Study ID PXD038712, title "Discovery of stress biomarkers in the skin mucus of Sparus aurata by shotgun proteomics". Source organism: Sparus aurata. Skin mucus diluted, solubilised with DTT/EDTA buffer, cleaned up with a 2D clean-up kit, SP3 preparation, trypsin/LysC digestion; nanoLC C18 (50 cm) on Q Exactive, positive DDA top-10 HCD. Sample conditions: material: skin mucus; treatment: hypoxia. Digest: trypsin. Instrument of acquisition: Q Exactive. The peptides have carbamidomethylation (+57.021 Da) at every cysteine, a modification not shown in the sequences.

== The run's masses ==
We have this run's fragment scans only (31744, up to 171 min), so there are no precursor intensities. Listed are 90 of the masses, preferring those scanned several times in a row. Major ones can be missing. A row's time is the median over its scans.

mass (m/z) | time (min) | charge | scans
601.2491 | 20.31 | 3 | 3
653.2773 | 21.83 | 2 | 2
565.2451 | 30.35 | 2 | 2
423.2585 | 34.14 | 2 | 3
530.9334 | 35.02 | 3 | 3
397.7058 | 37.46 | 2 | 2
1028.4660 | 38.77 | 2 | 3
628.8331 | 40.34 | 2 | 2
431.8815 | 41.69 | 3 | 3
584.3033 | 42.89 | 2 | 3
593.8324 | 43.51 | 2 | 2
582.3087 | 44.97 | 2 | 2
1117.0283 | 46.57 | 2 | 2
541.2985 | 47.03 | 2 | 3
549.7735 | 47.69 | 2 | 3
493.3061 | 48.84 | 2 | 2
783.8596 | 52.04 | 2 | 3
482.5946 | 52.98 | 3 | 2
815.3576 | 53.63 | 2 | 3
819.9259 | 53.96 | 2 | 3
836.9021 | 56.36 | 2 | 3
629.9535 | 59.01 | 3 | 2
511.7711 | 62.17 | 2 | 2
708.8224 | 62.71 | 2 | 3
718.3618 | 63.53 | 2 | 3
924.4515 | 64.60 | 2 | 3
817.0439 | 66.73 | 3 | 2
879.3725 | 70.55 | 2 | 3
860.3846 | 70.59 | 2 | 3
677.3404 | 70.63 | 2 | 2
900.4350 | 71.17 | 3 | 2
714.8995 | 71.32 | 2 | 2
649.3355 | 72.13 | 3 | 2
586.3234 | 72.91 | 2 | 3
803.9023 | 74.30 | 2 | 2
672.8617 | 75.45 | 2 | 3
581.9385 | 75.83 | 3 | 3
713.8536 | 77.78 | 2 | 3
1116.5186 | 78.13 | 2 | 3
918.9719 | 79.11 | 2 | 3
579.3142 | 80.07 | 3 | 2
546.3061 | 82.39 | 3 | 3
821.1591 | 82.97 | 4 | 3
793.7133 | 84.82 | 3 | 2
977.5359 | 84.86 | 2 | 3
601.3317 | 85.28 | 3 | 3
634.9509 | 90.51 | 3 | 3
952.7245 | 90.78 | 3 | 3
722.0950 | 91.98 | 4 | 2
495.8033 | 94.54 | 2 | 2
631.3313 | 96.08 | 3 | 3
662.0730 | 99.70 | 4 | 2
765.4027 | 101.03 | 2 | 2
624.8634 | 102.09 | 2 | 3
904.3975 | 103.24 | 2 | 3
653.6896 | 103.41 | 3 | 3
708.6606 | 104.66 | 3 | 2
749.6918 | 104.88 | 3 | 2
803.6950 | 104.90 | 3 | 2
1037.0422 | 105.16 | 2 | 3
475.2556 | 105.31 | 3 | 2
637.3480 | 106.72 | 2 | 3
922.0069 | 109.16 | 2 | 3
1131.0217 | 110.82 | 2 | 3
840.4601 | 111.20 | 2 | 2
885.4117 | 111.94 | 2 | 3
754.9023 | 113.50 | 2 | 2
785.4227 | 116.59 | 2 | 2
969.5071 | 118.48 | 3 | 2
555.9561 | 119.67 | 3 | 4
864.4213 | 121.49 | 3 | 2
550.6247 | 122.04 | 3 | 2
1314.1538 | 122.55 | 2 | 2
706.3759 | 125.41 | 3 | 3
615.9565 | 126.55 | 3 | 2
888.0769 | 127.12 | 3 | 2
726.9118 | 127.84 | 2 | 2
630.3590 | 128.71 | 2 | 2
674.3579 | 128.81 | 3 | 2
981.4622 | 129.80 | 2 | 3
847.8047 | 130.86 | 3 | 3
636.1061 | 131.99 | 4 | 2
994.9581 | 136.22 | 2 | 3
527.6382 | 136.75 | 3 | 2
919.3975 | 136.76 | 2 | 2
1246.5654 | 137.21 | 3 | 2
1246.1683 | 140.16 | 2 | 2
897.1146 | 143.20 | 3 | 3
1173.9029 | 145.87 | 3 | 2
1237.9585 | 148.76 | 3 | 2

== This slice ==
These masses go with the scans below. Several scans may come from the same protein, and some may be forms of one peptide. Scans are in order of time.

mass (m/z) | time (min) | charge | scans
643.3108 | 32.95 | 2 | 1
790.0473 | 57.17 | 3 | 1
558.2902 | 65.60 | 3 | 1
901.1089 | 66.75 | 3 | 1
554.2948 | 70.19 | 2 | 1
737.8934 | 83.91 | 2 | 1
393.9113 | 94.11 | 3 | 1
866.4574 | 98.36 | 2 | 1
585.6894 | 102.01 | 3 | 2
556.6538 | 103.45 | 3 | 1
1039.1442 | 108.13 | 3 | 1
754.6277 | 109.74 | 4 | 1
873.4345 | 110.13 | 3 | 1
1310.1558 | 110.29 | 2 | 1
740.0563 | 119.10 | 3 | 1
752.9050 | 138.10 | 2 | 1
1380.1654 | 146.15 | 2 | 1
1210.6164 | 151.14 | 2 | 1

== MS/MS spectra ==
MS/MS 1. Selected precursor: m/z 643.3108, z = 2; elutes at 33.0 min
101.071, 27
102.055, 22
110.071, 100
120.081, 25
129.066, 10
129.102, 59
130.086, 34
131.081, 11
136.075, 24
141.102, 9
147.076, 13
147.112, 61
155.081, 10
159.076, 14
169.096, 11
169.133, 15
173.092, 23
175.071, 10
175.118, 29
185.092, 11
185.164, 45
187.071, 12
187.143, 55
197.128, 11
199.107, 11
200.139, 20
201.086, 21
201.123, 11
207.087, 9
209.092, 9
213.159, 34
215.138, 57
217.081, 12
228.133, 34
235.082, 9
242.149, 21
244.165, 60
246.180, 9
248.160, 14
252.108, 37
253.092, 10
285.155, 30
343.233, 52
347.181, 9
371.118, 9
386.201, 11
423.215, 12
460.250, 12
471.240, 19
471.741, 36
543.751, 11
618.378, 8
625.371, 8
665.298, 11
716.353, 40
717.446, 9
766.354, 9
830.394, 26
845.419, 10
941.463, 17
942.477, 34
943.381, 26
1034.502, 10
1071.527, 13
Explained peaks:
ion	m/z
y1	147.112
y2	246.180
y3	343.233
y9	1034.502
b2	252.108
b6	665.298
b8	943.381
y1-H2O	129.102
y1-NH3	130.086
b2-NH3	235.082
b3-H2O	347.181
imm(Q)	101.071
imm(H)	110.071
imm(Y)	136.075
Proposed sequence: HNLQGDYDPVK, firm
Source protein: Mitotic spindle assembly checkpoint protein MAD1 (MAD1L1, A0A671TQT7)

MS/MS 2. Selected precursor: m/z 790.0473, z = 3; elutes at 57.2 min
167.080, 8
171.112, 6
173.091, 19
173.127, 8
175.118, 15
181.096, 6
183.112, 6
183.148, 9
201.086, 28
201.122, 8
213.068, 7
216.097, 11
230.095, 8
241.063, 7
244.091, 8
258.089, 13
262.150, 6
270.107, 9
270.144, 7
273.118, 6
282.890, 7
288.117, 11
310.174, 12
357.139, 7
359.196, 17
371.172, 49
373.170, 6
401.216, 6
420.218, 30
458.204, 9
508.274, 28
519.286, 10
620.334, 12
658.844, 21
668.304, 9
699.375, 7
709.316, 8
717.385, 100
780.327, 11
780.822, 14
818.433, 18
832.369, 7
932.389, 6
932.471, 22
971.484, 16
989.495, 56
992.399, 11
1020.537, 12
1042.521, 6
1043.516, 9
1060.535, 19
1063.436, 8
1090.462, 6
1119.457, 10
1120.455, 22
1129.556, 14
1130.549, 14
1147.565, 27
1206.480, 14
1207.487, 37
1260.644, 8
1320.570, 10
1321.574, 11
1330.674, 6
Explained peaks:
ion	m/z
y1	175.118
y2	262.150
y4	420.218
y5	519.286
y6	620.334
y7	717.385
y7^2	359.196
y8	818.433
y9	932.471
y10	989.495
y11	1060.535
y12	1147.565
y13	1260.644
b2	201.086
b3	288.117
y7-H2O	699.375
y10-H2O	971.484
y11-H2O	1042.521
y12-H2O	1129.556
b3-H2O	270.107
b4-H2O	357.139
b10-H2O	932.389
b12-H2O	1090.462
a2	173.091
internal SL-CO	173.127
internal SL-H2O	183.112
internal SL	201.122
internal NT	216.097
internal SNA	273.118
Proposed sequence: AESSSSLSSNASLSAGNTPTVGTSR, firm
Source protein: F-BAR domain only protein 2 (FCHO2, A0A671W642)
Likely interfering peptide: CPLSGACYCPTYK (2+), giving b2 258.089, y2 310.174, b3 371.172, b4 458.204, y4 508.274, y5 668.304, y9 1119.457, y10 1206.480

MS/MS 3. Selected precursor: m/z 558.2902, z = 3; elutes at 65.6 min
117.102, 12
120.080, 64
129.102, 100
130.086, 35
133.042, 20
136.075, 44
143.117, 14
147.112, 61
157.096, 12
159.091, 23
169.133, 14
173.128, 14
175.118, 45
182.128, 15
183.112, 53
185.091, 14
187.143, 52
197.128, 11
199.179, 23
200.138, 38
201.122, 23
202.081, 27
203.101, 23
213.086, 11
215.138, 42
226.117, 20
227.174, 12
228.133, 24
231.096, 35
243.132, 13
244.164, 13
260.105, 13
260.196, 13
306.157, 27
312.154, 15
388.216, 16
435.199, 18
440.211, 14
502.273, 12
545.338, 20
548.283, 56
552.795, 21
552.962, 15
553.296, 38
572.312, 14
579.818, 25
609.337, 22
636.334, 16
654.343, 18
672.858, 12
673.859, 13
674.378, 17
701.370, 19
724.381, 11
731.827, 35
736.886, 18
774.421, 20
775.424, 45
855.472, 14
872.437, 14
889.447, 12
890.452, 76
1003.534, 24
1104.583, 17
Explained peaks:
ion	m/z
y1	175.118
y2	306.157
y3	435.199
y4	548.283
y7	889.447
Proposed sequence: QRLEEQNNILEMR, good
Source protein: Mitotic spindle assembly checkpoint protein MAD1 (MAD1L1, A0A671TQT7)

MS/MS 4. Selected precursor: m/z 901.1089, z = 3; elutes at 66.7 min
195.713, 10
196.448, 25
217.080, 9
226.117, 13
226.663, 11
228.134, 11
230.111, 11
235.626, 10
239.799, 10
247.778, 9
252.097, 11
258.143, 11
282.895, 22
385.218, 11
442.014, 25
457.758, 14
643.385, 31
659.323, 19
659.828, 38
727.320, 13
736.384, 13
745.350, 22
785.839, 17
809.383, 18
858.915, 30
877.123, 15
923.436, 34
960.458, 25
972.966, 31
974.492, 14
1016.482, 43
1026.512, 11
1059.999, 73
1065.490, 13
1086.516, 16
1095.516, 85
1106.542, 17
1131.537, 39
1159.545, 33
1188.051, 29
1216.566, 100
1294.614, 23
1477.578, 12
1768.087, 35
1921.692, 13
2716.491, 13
Explained peaks:
ion	m/z
y6	643.385
y8^2	457.758
y12^2	659.323
y14^2	745.350
y15^2	809.383
y16^2	858.915
y17^2	923.436
y18^2	972.966
y19^2	1016.482
y20^2	1059.999
y21^2	1095.516
y23^2	1159.545
y24^2	1188.051
y25^2	1216.566
y27^2	1294.614
b23^2	1086.516
y3-NH3	385.218
internal VQ	228.134
internal AAS	230.111
Proposed sequence: IGVGGGAASSVEVQGDNSSDRDLGAVQR, firm
Source protein: Phosphoribosylformylglycinamidine synthase (PFAS, A0A671VX58)

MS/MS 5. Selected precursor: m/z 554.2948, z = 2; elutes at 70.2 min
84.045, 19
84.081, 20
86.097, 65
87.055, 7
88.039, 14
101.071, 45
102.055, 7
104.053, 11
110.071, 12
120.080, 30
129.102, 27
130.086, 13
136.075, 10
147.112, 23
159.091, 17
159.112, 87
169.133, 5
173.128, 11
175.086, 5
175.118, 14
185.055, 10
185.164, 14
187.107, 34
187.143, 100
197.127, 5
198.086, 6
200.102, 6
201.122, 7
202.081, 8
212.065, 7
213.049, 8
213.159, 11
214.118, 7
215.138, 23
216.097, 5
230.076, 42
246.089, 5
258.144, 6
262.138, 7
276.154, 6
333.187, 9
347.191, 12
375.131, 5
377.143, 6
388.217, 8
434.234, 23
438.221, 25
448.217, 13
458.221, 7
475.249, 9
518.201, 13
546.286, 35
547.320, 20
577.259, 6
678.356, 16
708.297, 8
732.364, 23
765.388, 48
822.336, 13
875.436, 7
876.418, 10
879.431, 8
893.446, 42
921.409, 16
Explained peaks:
ion	m/z
y1	175.118
y3	333.187
y4	434.234
y5	547.320
y6	678.356
y7	765.388
y8	893.446
b2	215.138
y8-H2O	875.436
y8-NH3	876.418
y8-H2O^2	438.221
b2-H2O	197.127
a2	187.143
imm(Q-NH3)	84.045
imm(L/I)	86.097
imm(Q)	101.071
imm(M)	104.053
Proposed sequence: TLQSMLTSAR, firm
Source protein: Coiled-coil and C2 domain-containing protein 1B (CC2D1A, A0A671TIV2)
Likely interfering peptide: DNFWAQAEK (2+), giving y1 147.112, b2 230.076, y2 276.154, y3 347.191, b3 377.143, y4 475.249, y5 546.286, y6 732.364, y7 879.431

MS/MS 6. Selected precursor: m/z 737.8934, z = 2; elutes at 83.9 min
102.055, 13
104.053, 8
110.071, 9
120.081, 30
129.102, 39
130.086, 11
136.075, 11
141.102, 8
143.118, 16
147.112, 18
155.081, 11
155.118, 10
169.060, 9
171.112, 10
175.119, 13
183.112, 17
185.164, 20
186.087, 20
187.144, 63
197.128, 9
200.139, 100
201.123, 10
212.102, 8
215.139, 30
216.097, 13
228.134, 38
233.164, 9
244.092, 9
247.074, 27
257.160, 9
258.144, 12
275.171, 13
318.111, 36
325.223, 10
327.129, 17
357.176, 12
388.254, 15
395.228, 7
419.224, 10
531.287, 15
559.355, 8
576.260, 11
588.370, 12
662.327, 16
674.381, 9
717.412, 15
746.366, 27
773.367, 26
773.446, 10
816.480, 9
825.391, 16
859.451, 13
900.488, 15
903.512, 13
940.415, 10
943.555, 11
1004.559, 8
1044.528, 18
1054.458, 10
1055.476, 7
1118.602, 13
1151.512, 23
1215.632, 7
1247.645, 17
Explained peaks:
ion	m/z
y1	147.112
y2	275.171
y3	388.254
y5	588.370
y6	717.412
y7	816.480
y8	903.512
y9	1004.559
y10	1118.602
y11	1247.645
b2	228.134
b3	357.176
y1-H2O	129.102
y1-NH3	130.086
y2-H2O	257.160
y2-NH3	258.144
a2	200.139
imm(E)	102.055
Proposed sequence: NIENTSVESLIQK, firm
Source protein: F-BAR domain only protein 2 (FCHO2, A0A671W642)

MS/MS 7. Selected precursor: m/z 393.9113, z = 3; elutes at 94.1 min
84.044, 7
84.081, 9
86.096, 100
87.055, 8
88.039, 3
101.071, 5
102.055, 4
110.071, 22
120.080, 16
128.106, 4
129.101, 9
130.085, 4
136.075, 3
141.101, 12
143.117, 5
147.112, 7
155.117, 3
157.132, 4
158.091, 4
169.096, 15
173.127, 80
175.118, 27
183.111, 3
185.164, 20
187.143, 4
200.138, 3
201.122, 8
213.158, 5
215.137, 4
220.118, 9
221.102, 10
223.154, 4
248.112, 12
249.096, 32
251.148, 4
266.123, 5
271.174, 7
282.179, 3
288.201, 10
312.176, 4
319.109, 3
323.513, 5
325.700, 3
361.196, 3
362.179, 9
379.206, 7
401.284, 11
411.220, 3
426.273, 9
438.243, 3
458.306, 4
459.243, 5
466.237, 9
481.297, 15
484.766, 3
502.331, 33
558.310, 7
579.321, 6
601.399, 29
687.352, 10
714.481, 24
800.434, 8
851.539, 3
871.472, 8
Explained peaks:
ion	m/z
y1	175.118
y2	288.201
y3	401.284
y4	502.331
y5	601.399
y6	714.481
y7	851.539
y7^2	426.273
b2	201.122
b4	466.237
b5	579.321
y1-NH3	158.091
y2-NH3	271.174
y8-H2O^2	481.297
b2-H2O	183.111
a2	173.127
a4	438.243
internal IV-CO	185.164
internal TL-CO	187.143
internal IV	213.158
internal TL	215.137
internal HI-CO	223.154
internal HI	251.148
internal QH	266.123
internal LQH	379.206
imm(Q-NH3)	84.044
imm(L/I)	86.096
imm(Q)	101.071
imm(H)	110.071
Proposed sequence: SLQHIVTLLR, firm
Source protein: Conserved oligomeric Golgi complex subunit 7 (COG7, A0A671WGS4)

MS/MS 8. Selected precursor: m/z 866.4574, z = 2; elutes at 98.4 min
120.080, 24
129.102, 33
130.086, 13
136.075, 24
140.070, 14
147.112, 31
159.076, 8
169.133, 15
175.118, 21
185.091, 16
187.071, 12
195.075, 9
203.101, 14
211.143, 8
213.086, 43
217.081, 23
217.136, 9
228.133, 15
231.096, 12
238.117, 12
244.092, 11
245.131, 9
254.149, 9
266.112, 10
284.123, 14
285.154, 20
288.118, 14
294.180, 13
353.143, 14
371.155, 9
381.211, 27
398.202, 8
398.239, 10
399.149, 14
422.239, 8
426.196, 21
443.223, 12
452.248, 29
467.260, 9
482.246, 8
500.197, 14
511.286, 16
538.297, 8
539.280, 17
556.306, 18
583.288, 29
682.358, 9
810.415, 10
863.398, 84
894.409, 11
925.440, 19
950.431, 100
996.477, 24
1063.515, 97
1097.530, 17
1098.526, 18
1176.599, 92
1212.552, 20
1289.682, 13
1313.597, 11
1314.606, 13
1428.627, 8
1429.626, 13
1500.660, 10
Explained peaks:
ion	m/z
y1	175.118
y8	863.398
y9	950.431
y10	1063.515
y11	1176.599
y12	1289.682
b2	159.076
b5	443.223
b6	556.306
b3-H2O	254.149
b5-NH3	426.196
b6-H2O	538.297
b6-NH3	539.280
internal IGN	285.154
internal IGNI	398.239
Proposed sequence: ASIGNIILSPSTSGQMR, good
Source protein: F-BAR domain only protein 2 (FCHO2, A0A671W642)
Likely interfering peptide: ETADTDTADQVMASFK (2+), giving y1 147.112, b2 231.096, y2 294.180, y3 381.211, y4 452.248, y5 583.288, y6 682.358, y7 810.415, y8 925.440, y9 996.477, y10 1097.530, y11 1212.552, y12 1313.597, y13 1428.627

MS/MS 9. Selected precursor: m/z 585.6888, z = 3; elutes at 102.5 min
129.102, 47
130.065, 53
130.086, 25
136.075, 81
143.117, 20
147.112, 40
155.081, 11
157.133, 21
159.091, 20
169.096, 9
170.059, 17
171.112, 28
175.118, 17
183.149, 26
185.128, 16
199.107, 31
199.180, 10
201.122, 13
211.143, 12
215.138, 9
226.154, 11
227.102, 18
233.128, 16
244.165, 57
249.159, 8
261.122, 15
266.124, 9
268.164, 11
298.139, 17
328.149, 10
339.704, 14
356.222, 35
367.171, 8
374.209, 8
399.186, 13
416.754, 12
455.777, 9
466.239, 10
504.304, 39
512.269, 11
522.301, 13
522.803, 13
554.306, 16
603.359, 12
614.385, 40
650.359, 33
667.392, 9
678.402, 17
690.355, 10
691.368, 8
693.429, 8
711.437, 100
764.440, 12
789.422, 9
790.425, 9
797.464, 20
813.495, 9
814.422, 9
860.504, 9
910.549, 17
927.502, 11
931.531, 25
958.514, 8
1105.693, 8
Explained peaks:
ion	m/z
y1	147.112
y6	614.385
y7	711.437
y7^2	356.222
y11	1105.693
b2	185.128
b5	522.301
b6	650.359
b7^2	374.209
b9	931.531
y1-H2O	129.102
y1-NH3	130.086
y7-H2O	693.429
a2	157.133
internal PGL	268.164
internal THQ	367.171
internal VTHQ	466.239
Proposed sequence: LAVTHQPLALPPGLTVK, firm
Source protein: Phosphoribosylformylglycinamidine synthase (PFAS, A0A671VX58)

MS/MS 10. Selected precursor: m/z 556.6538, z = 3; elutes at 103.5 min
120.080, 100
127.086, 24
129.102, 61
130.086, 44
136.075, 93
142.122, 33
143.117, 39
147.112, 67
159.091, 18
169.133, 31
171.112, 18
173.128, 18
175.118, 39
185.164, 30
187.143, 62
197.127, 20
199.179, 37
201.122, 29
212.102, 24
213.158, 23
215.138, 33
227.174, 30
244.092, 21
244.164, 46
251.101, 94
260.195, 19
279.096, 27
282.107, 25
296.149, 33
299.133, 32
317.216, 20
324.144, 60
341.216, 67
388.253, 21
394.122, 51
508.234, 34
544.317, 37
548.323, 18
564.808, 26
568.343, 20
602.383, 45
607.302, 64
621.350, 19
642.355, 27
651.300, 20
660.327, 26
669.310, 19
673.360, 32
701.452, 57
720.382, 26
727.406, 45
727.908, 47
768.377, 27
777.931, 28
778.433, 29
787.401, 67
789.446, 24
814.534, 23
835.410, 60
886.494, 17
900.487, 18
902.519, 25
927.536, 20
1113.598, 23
Explained peaks:
ion	m/z
y1	147.112
y2	244.164
y3	341.216
y3^2	171.112
y8	927.536
y11^2	642.355
y13^2	727.406
y14^2	777.931
b2	215.138
y1-H2O	129.102
y1-NH3	130.086
b2-H2O	197.127
a2	187.143
imm(F)	120.080
y13^2 13C	727.908
y14^2 13C	778.433
Proposed sequence: LTGINEIVRPFSPPK, firm
Source protein: F-BAR domain only protein 2 (FCHO2, A0A671W642)
Likely interfering peptide: HWPFTVINEGSRPK (3+), giving b2 324.144, y5 544.317, b5 669.310, y6 673.360, b6 768.377, y7 787.401, y8 900.487

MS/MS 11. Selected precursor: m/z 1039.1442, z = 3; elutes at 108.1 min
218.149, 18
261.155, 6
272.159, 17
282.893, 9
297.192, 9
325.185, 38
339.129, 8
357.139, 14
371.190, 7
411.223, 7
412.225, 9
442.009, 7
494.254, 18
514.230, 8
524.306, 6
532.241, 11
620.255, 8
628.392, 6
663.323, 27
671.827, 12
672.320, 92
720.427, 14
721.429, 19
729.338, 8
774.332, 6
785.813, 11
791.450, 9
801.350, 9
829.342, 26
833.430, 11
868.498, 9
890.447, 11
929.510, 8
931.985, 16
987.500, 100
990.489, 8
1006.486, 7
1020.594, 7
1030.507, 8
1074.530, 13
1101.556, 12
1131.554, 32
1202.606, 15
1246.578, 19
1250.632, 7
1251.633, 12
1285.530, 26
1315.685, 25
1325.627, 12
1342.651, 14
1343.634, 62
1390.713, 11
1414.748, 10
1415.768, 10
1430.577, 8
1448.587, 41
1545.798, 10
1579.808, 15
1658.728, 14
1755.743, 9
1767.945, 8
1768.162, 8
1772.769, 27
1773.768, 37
Explained peaks:
ion	m/z
y6	663.323
y8	833.430
y9	890.447
y10	987.500
y10^2	494.254
y11	1074.530
y12	1131.554
y13	1246.578
y14	1343.634
y14^2	672.320
y15^2	729.338
b7	829.342
b9^2	514.230
b11	1285.530
b12	1448.587
b14	1658.728
b15	1772.769
y14-H2O	1325.627
b12-H2O	1430.577
b15-NH3	1755.743
a7	801.350
internal PLN	325.185
internal PN(+0.98)GS	357.139
internal PTEEY	620.255
b15 13C	1773.768
Proposed sequence: YLDDQGHPTEEYPLNPN(+0.98)GSPGGIAGLCSR, good
Source protein: Phosphoribosylformylglycinamidine synthase (PFAS, A0A671VX58)

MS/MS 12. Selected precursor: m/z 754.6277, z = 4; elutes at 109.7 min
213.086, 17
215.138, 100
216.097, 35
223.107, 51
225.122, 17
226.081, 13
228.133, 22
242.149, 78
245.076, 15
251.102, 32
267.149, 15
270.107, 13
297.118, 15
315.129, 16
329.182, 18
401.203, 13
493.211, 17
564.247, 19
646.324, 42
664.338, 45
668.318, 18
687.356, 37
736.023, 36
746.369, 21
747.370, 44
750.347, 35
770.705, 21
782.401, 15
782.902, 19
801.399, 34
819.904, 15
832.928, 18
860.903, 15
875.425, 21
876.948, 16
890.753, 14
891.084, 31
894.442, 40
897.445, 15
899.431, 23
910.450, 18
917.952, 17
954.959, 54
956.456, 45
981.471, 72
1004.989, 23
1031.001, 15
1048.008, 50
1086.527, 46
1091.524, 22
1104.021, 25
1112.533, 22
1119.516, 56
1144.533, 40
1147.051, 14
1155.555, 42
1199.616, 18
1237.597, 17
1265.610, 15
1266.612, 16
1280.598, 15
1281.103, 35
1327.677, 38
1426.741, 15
Explained peaks:
ion	m/z
y5	664.338
y6	801.399
y6^2	401.203
y9	1086.527
y10	1199.616
y11	1327.677
y12	1426.741
y13^2	782.401
y14^2	832.928
y15^2	897.445
y16^2	954.959
y18^2	1048.008
y20^2	1155.555
y20^3	770.705
y22^2	1280.598
b2	215.138
y5-H2O	646.324
y20-NH3^2	1147.051
internal IQS	329.182
y13^2 13C	782.902
y22^2 13C	1281.103
Proposed sequence: TIIQSYSQSVDETHVQIGEVHNEFVR, firm
Source protein: F-BAR domain only protein 2 (FCHO2, A0A671W642)
Likely interfering peptide: RGWSLSPDGYYSFTSQQQR (3+), giving b6 687.356, y6 747.370, y7 894.442, b8 899.431, b9 956.456, y8 981.471, b10 1119.516, y9 1144.533

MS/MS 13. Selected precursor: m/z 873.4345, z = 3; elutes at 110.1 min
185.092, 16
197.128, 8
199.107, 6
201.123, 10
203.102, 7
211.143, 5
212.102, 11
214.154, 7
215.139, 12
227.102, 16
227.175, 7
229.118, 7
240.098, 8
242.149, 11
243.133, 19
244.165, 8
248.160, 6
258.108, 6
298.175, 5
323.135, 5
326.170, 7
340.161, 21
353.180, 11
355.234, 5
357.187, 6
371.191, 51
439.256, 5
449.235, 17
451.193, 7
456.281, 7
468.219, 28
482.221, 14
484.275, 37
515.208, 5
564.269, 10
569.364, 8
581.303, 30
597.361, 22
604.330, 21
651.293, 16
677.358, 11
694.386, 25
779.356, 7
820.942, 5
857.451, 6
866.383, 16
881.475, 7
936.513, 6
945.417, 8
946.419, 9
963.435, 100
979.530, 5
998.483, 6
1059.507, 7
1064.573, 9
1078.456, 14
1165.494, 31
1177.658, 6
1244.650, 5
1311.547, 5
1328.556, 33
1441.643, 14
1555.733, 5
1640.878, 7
Explained peaks:
ion	m/z
y2	248.160
y4	449.235
y6	651.293
y7	779.356
y8	866.383
y9	963.435
y9^2	482.221
y10	1078.456
y11	1165.494
y12	1328.556
y13	1441.643
b2	243.133
b3	371.191
b4	484.275
b5	597.361
b8	936.513
b9	1064.573
b10	1177.658
y9-H2O	945.417
y19-NH3^2	1059.507
b3-H2O	353.180
a2	215.139
a4	456.281
a5	569.364
internal PS	185.092
internal LP	211.143
internal PN	212.102
internal QI-CO	214.154
internal IL	227.175
internal EQ-H2O	240.098
internal QI	242.149
internal EQ	258.108
internal PNQ	340.161
internal QIL	355.234
internal PNQQ	468.219
internal PSQSD	515.208
internal PNQQL	581.303
internal PNQQLL	694.386
y9-H2O 13C	946.419
Proposed sequence: LEQILPNQQLLYSDPSQSDSNTK, firm
Source protein: F-BAR domain only protein 2 (FCHO2, A0A671W642)

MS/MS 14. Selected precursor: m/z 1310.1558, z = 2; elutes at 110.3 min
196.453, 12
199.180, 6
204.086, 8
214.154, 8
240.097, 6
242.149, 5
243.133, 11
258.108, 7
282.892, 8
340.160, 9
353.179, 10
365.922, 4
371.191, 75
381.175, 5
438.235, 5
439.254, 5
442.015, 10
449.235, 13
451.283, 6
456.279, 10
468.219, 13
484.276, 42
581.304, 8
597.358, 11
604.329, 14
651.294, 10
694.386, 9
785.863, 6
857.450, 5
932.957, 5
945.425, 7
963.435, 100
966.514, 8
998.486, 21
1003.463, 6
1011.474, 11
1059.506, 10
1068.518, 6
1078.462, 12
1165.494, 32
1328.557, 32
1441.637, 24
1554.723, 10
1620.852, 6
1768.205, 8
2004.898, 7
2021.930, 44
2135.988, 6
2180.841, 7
Explained peaks:
ion	m/z
y4	449.235
y6	651.294
y9	963.435
y10	1078.462
y11	1165.494
y12	1328.557
y13	1441.637
y14	1554.723
y18	2021.930
y18^2	1011.474
b2	243.133
b3	371.191
b4	484.276
b5	597.358
y9-H2O	945.425
y18-NH3	2004.898
y19-NH3^2	1059.506
b3-H2O	353.179
a4	456.279
internal QI-CO	214.154
internal EQ-H2O	240.097
internal QI	242.149
internal EQ	258.108
internal PNQ	340.160
internal PNQQ	468.219
internal PNQQL	581.304
internal PNQQLL	694.386
Proposed sequence: LEQILPNQQLLYSDPSQSDSNTK as its M+1 isotope, firm
Source protein: F-BAR domain only protein 2 (FCHO2, A0A671W642)

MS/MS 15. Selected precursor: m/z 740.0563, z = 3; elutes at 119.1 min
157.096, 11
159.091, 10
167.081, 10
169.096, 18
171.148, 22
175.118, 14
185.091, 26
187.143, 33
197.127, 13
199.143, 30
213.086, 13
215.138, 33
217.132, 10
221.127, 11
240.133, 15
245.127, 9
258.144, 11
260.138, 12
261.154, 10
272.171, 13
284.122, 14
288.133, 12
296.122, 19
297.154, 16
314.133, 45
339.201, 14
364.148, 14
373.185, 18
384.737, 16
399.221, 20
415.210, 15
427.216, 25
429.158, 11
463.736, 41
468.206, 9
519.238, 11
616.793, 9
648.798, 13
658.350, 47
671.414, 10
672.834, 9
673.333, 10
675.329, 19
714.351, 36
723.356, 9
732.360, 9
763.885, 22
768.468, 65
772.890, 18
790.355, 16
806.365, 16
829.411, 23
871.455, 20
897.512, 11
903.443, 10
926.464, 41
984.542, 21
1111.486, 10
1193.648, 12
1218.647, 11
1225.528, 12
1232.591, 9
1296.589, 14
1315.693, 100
Explained peaks:
ion	m/z
y1	175.118
y2	272.171
y6	671.414
y7	768.468
y7^2	384.737
y8	897.512
y9	984.542
y11	1218.647
y12	1315.693
y12^2	658.350
y16^2	871.455
b2	215.138
b7	790.355
b8	903.443
b2-H2O	197.127
a2	187.143
internal PSE-H2O	296.122
internal PSE	314.133
internal TFD	364.148
internal PSEI	427.216
internal DPSE	429.158
Proposed sequence: LTFDPSEIPSFSEPTAVKPR, good
Source protein: Phosphoribosylformylglycinamidine synthase (PFAS, A0A671VX58)
Likely interfering peptide: VVVSAPSPDAPM(+15.99)FVMGVNEEK (3+), giving b2 199.143, y4 519.238, y6 675.329, y7 806.365, y11 1296.589

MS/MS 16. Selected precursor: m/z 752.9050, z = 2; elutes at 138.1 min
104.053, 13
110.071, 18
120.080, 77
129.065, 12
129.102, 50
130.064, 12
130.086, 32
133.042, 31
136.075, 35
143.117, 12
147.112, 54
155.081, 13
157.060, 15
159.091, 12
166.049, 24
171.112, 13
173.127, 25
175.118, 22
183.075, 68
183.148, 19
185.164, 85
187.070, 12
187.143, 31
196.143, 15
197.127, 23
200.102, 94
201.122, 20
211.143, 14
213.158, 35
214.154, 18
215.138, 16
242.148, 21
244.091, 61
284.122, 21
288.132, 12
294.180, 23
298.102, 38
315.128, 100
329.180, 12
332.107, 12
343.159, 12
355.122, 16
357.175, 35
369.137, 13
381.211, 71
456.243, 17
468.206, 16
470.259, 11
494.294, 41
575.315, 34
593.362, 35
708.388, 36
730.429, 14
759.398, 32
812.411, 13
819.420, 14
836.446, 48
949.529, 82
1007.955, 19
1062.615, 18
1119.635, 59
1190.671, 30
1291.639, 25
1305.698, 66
Explained peaks:
ion	m/z
y1	147.112
y2	294.180
y3	381.211
y4	494.294
y5	593.362
y6	708.388
y7	836.446
y8	949.529
y9	1062.615
y10	1119.635
y11	1190.671
y12	1305.698
b2	200.102
b3	315.128
y1-H2O	129.102
y1-NH3	130.086
y7-NH3	819.420
b2-NH3	183.075
b3-NH3	298.102
b4-NH3	369.137
internal AG	129.065
internal GL-CO	143.117
internal GL	171.112
internal IS-CO	173.127
internal VI-CO	185.164
internal DA	187.070
internal IS	201.122
internal VI	213.158
internal LQ-CO	214.154
internal LQ	242.148
internal QD	244.091
internal QDV	343.159
internal LQD	357.175
internal LQDV	456.243
internal LLQD	470.259
imm(F)	120.080
Proposed sequence: AQDAGLLQDVISFK, firm
Source protein: Trifunctional enzyme subunit beta, mitochondrial (HADHB, A0A671VLM2)

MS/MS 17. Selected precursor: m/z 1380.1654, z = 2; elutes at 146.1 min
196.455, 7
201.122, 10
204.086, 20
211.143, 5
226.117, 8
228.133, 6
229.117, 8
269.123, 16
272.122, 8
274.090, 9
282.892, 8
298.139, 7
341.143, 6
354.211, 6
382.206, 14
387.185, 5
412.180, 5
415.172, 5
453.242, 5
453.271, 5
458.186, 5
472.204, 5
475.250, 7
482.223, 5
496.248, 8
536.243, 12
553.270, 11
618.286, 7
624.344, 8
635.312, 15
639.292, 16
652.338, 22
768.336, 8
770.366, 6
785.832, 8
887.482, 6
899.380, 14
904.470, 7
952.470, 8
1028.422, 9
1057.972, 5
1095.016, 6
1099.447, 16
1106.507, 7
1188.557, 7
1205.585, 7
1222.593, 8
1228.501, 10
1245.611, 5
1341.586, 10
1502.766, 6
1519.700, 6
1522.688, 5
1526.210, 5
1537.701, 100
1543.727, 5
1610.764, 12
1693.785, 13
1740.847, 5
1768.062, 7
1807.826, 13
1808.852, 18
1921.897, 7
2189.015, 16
Explained peaks: nothing assigned
Proposed sequence: unknown

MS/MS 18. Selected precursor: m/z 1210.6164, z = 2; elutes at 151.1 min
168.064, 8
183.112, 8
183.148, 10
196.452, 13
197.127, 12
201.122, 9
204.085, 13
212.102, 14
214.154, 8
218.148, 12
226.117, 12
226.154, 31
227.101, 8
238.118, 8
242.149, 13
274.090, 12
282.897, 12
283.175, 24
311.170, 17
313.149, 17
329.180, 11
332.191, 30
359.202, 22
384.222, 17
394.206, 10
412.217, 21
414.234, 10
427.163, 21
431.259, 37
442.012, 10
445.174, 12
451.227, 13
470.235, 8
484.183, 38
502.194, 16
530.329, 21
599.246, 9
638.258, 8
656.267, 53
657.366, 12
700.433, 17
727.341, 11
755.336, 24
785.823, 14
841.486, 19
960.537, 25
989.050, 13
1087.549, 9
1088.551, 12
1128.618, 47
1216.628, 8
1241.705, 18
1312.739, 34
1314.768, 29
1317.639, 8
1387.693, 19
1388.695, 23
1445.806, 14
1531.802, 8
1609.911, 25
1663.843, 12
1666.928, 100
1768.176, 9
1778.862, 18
Explained peaks:
ion	m/z
y3	359.202
y6	657.366
y8	841.486
y10	1087.549
y13	1387.693
y15	1663.843
y16	1778.862
b2	242.149
b4	414.234
y4-NH3	470.235
a2	214.154
y10 13C	1088.551
y13 13C	1388.695
Proposed sequence: QLATDIDYLSNVMDALGLQPSR, good
Source protein: Conserved oligomeric Golgi complex subunit 7 (COG7, A0A671WGS4)

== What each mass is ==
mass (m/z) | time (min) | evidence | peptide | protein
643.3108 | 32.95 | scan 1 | HNLQGDYDPVK | MAD1L1
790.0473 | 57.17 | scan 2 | AESSSSLSSNASLSAGNTPTVGTSR | FCHO2
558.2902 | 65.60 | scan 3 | QRLEEQNNILEMR | MAD1L1
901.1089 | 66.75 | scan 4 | IGVGGGAASSVEVQGDNSSDRDLGAVQR | PFAS
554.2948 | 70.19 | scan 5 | TLQSMLTSAR | CC2D1A
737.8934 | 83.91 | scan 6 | NIENTSVESLIQK | FCHO2
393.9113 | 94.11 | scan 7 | SLQHIVTLLR | COG7
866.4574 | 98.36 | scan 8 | ASIGNIILSPSTSGQMR | FCHO2
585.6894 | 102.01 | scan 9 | LAVTHQPLALPPGLTVK | PFAS
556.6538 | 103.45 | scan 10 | LTGINEIVRPFSPPK | FCHO2
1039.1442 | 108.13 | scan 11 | YLDDQGHPTEEYPLNPN(+0.98)GSPGGIAGLCSR | PFAS
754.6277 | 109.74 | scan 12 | TIIQSYSQSVDETHVQIGEVHNEFVR | FCHO2
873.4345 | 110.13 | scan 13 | LEQILPNQQLLYSDPSQSDSNTK | FCHO2
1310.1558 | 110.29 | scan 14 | LEQILPNQQLLYSDPSQSDSNTK as its M+1 isotope | FCHO2
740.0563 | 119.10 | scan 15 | LTFDPSEIPSFSEPTAVKPR | PFAS
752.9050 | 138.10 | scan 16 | AQDAGLLQDVISFK | HADHB
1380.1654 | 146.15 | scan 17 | no label | -
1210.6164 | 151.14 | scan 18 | QLATDIDYLSNVMDALGLQPSR | COG7

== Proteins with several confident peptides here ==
- Scans 1 and 3: 2 peptides of Mitotic spindle assembly checkpoint protein MAD1 (MAD1L1, A0A671TQT7). These scans cover residues 512-524 and 528-538 of its 722 residues.
- Scans 2, 6, 8, 10, 12, 13 and 14: 6 peptides of F-BAR domain only protein 2 (FCHO2, A0A671W642). These scans cover residues 215-253, 397-413, 658-672, 687-711 and 785-807 of its 991 residues.
- Scans 4, 9, 11 and 15: 4 peptides of Phosphoribosylformylglycinamidine synthase (PFAS, A0A671VX58). These scans cover residues 521-548, 701-717, 1100-1119 and 1303-1331 of its 1382 residues.
- Scans 7 and 18: 2 peptides of Conserved oligomeric Golgi complex subunit 7 (COG7, A0A671WGS4). These scans cover residues 711-742 of its 771 residues.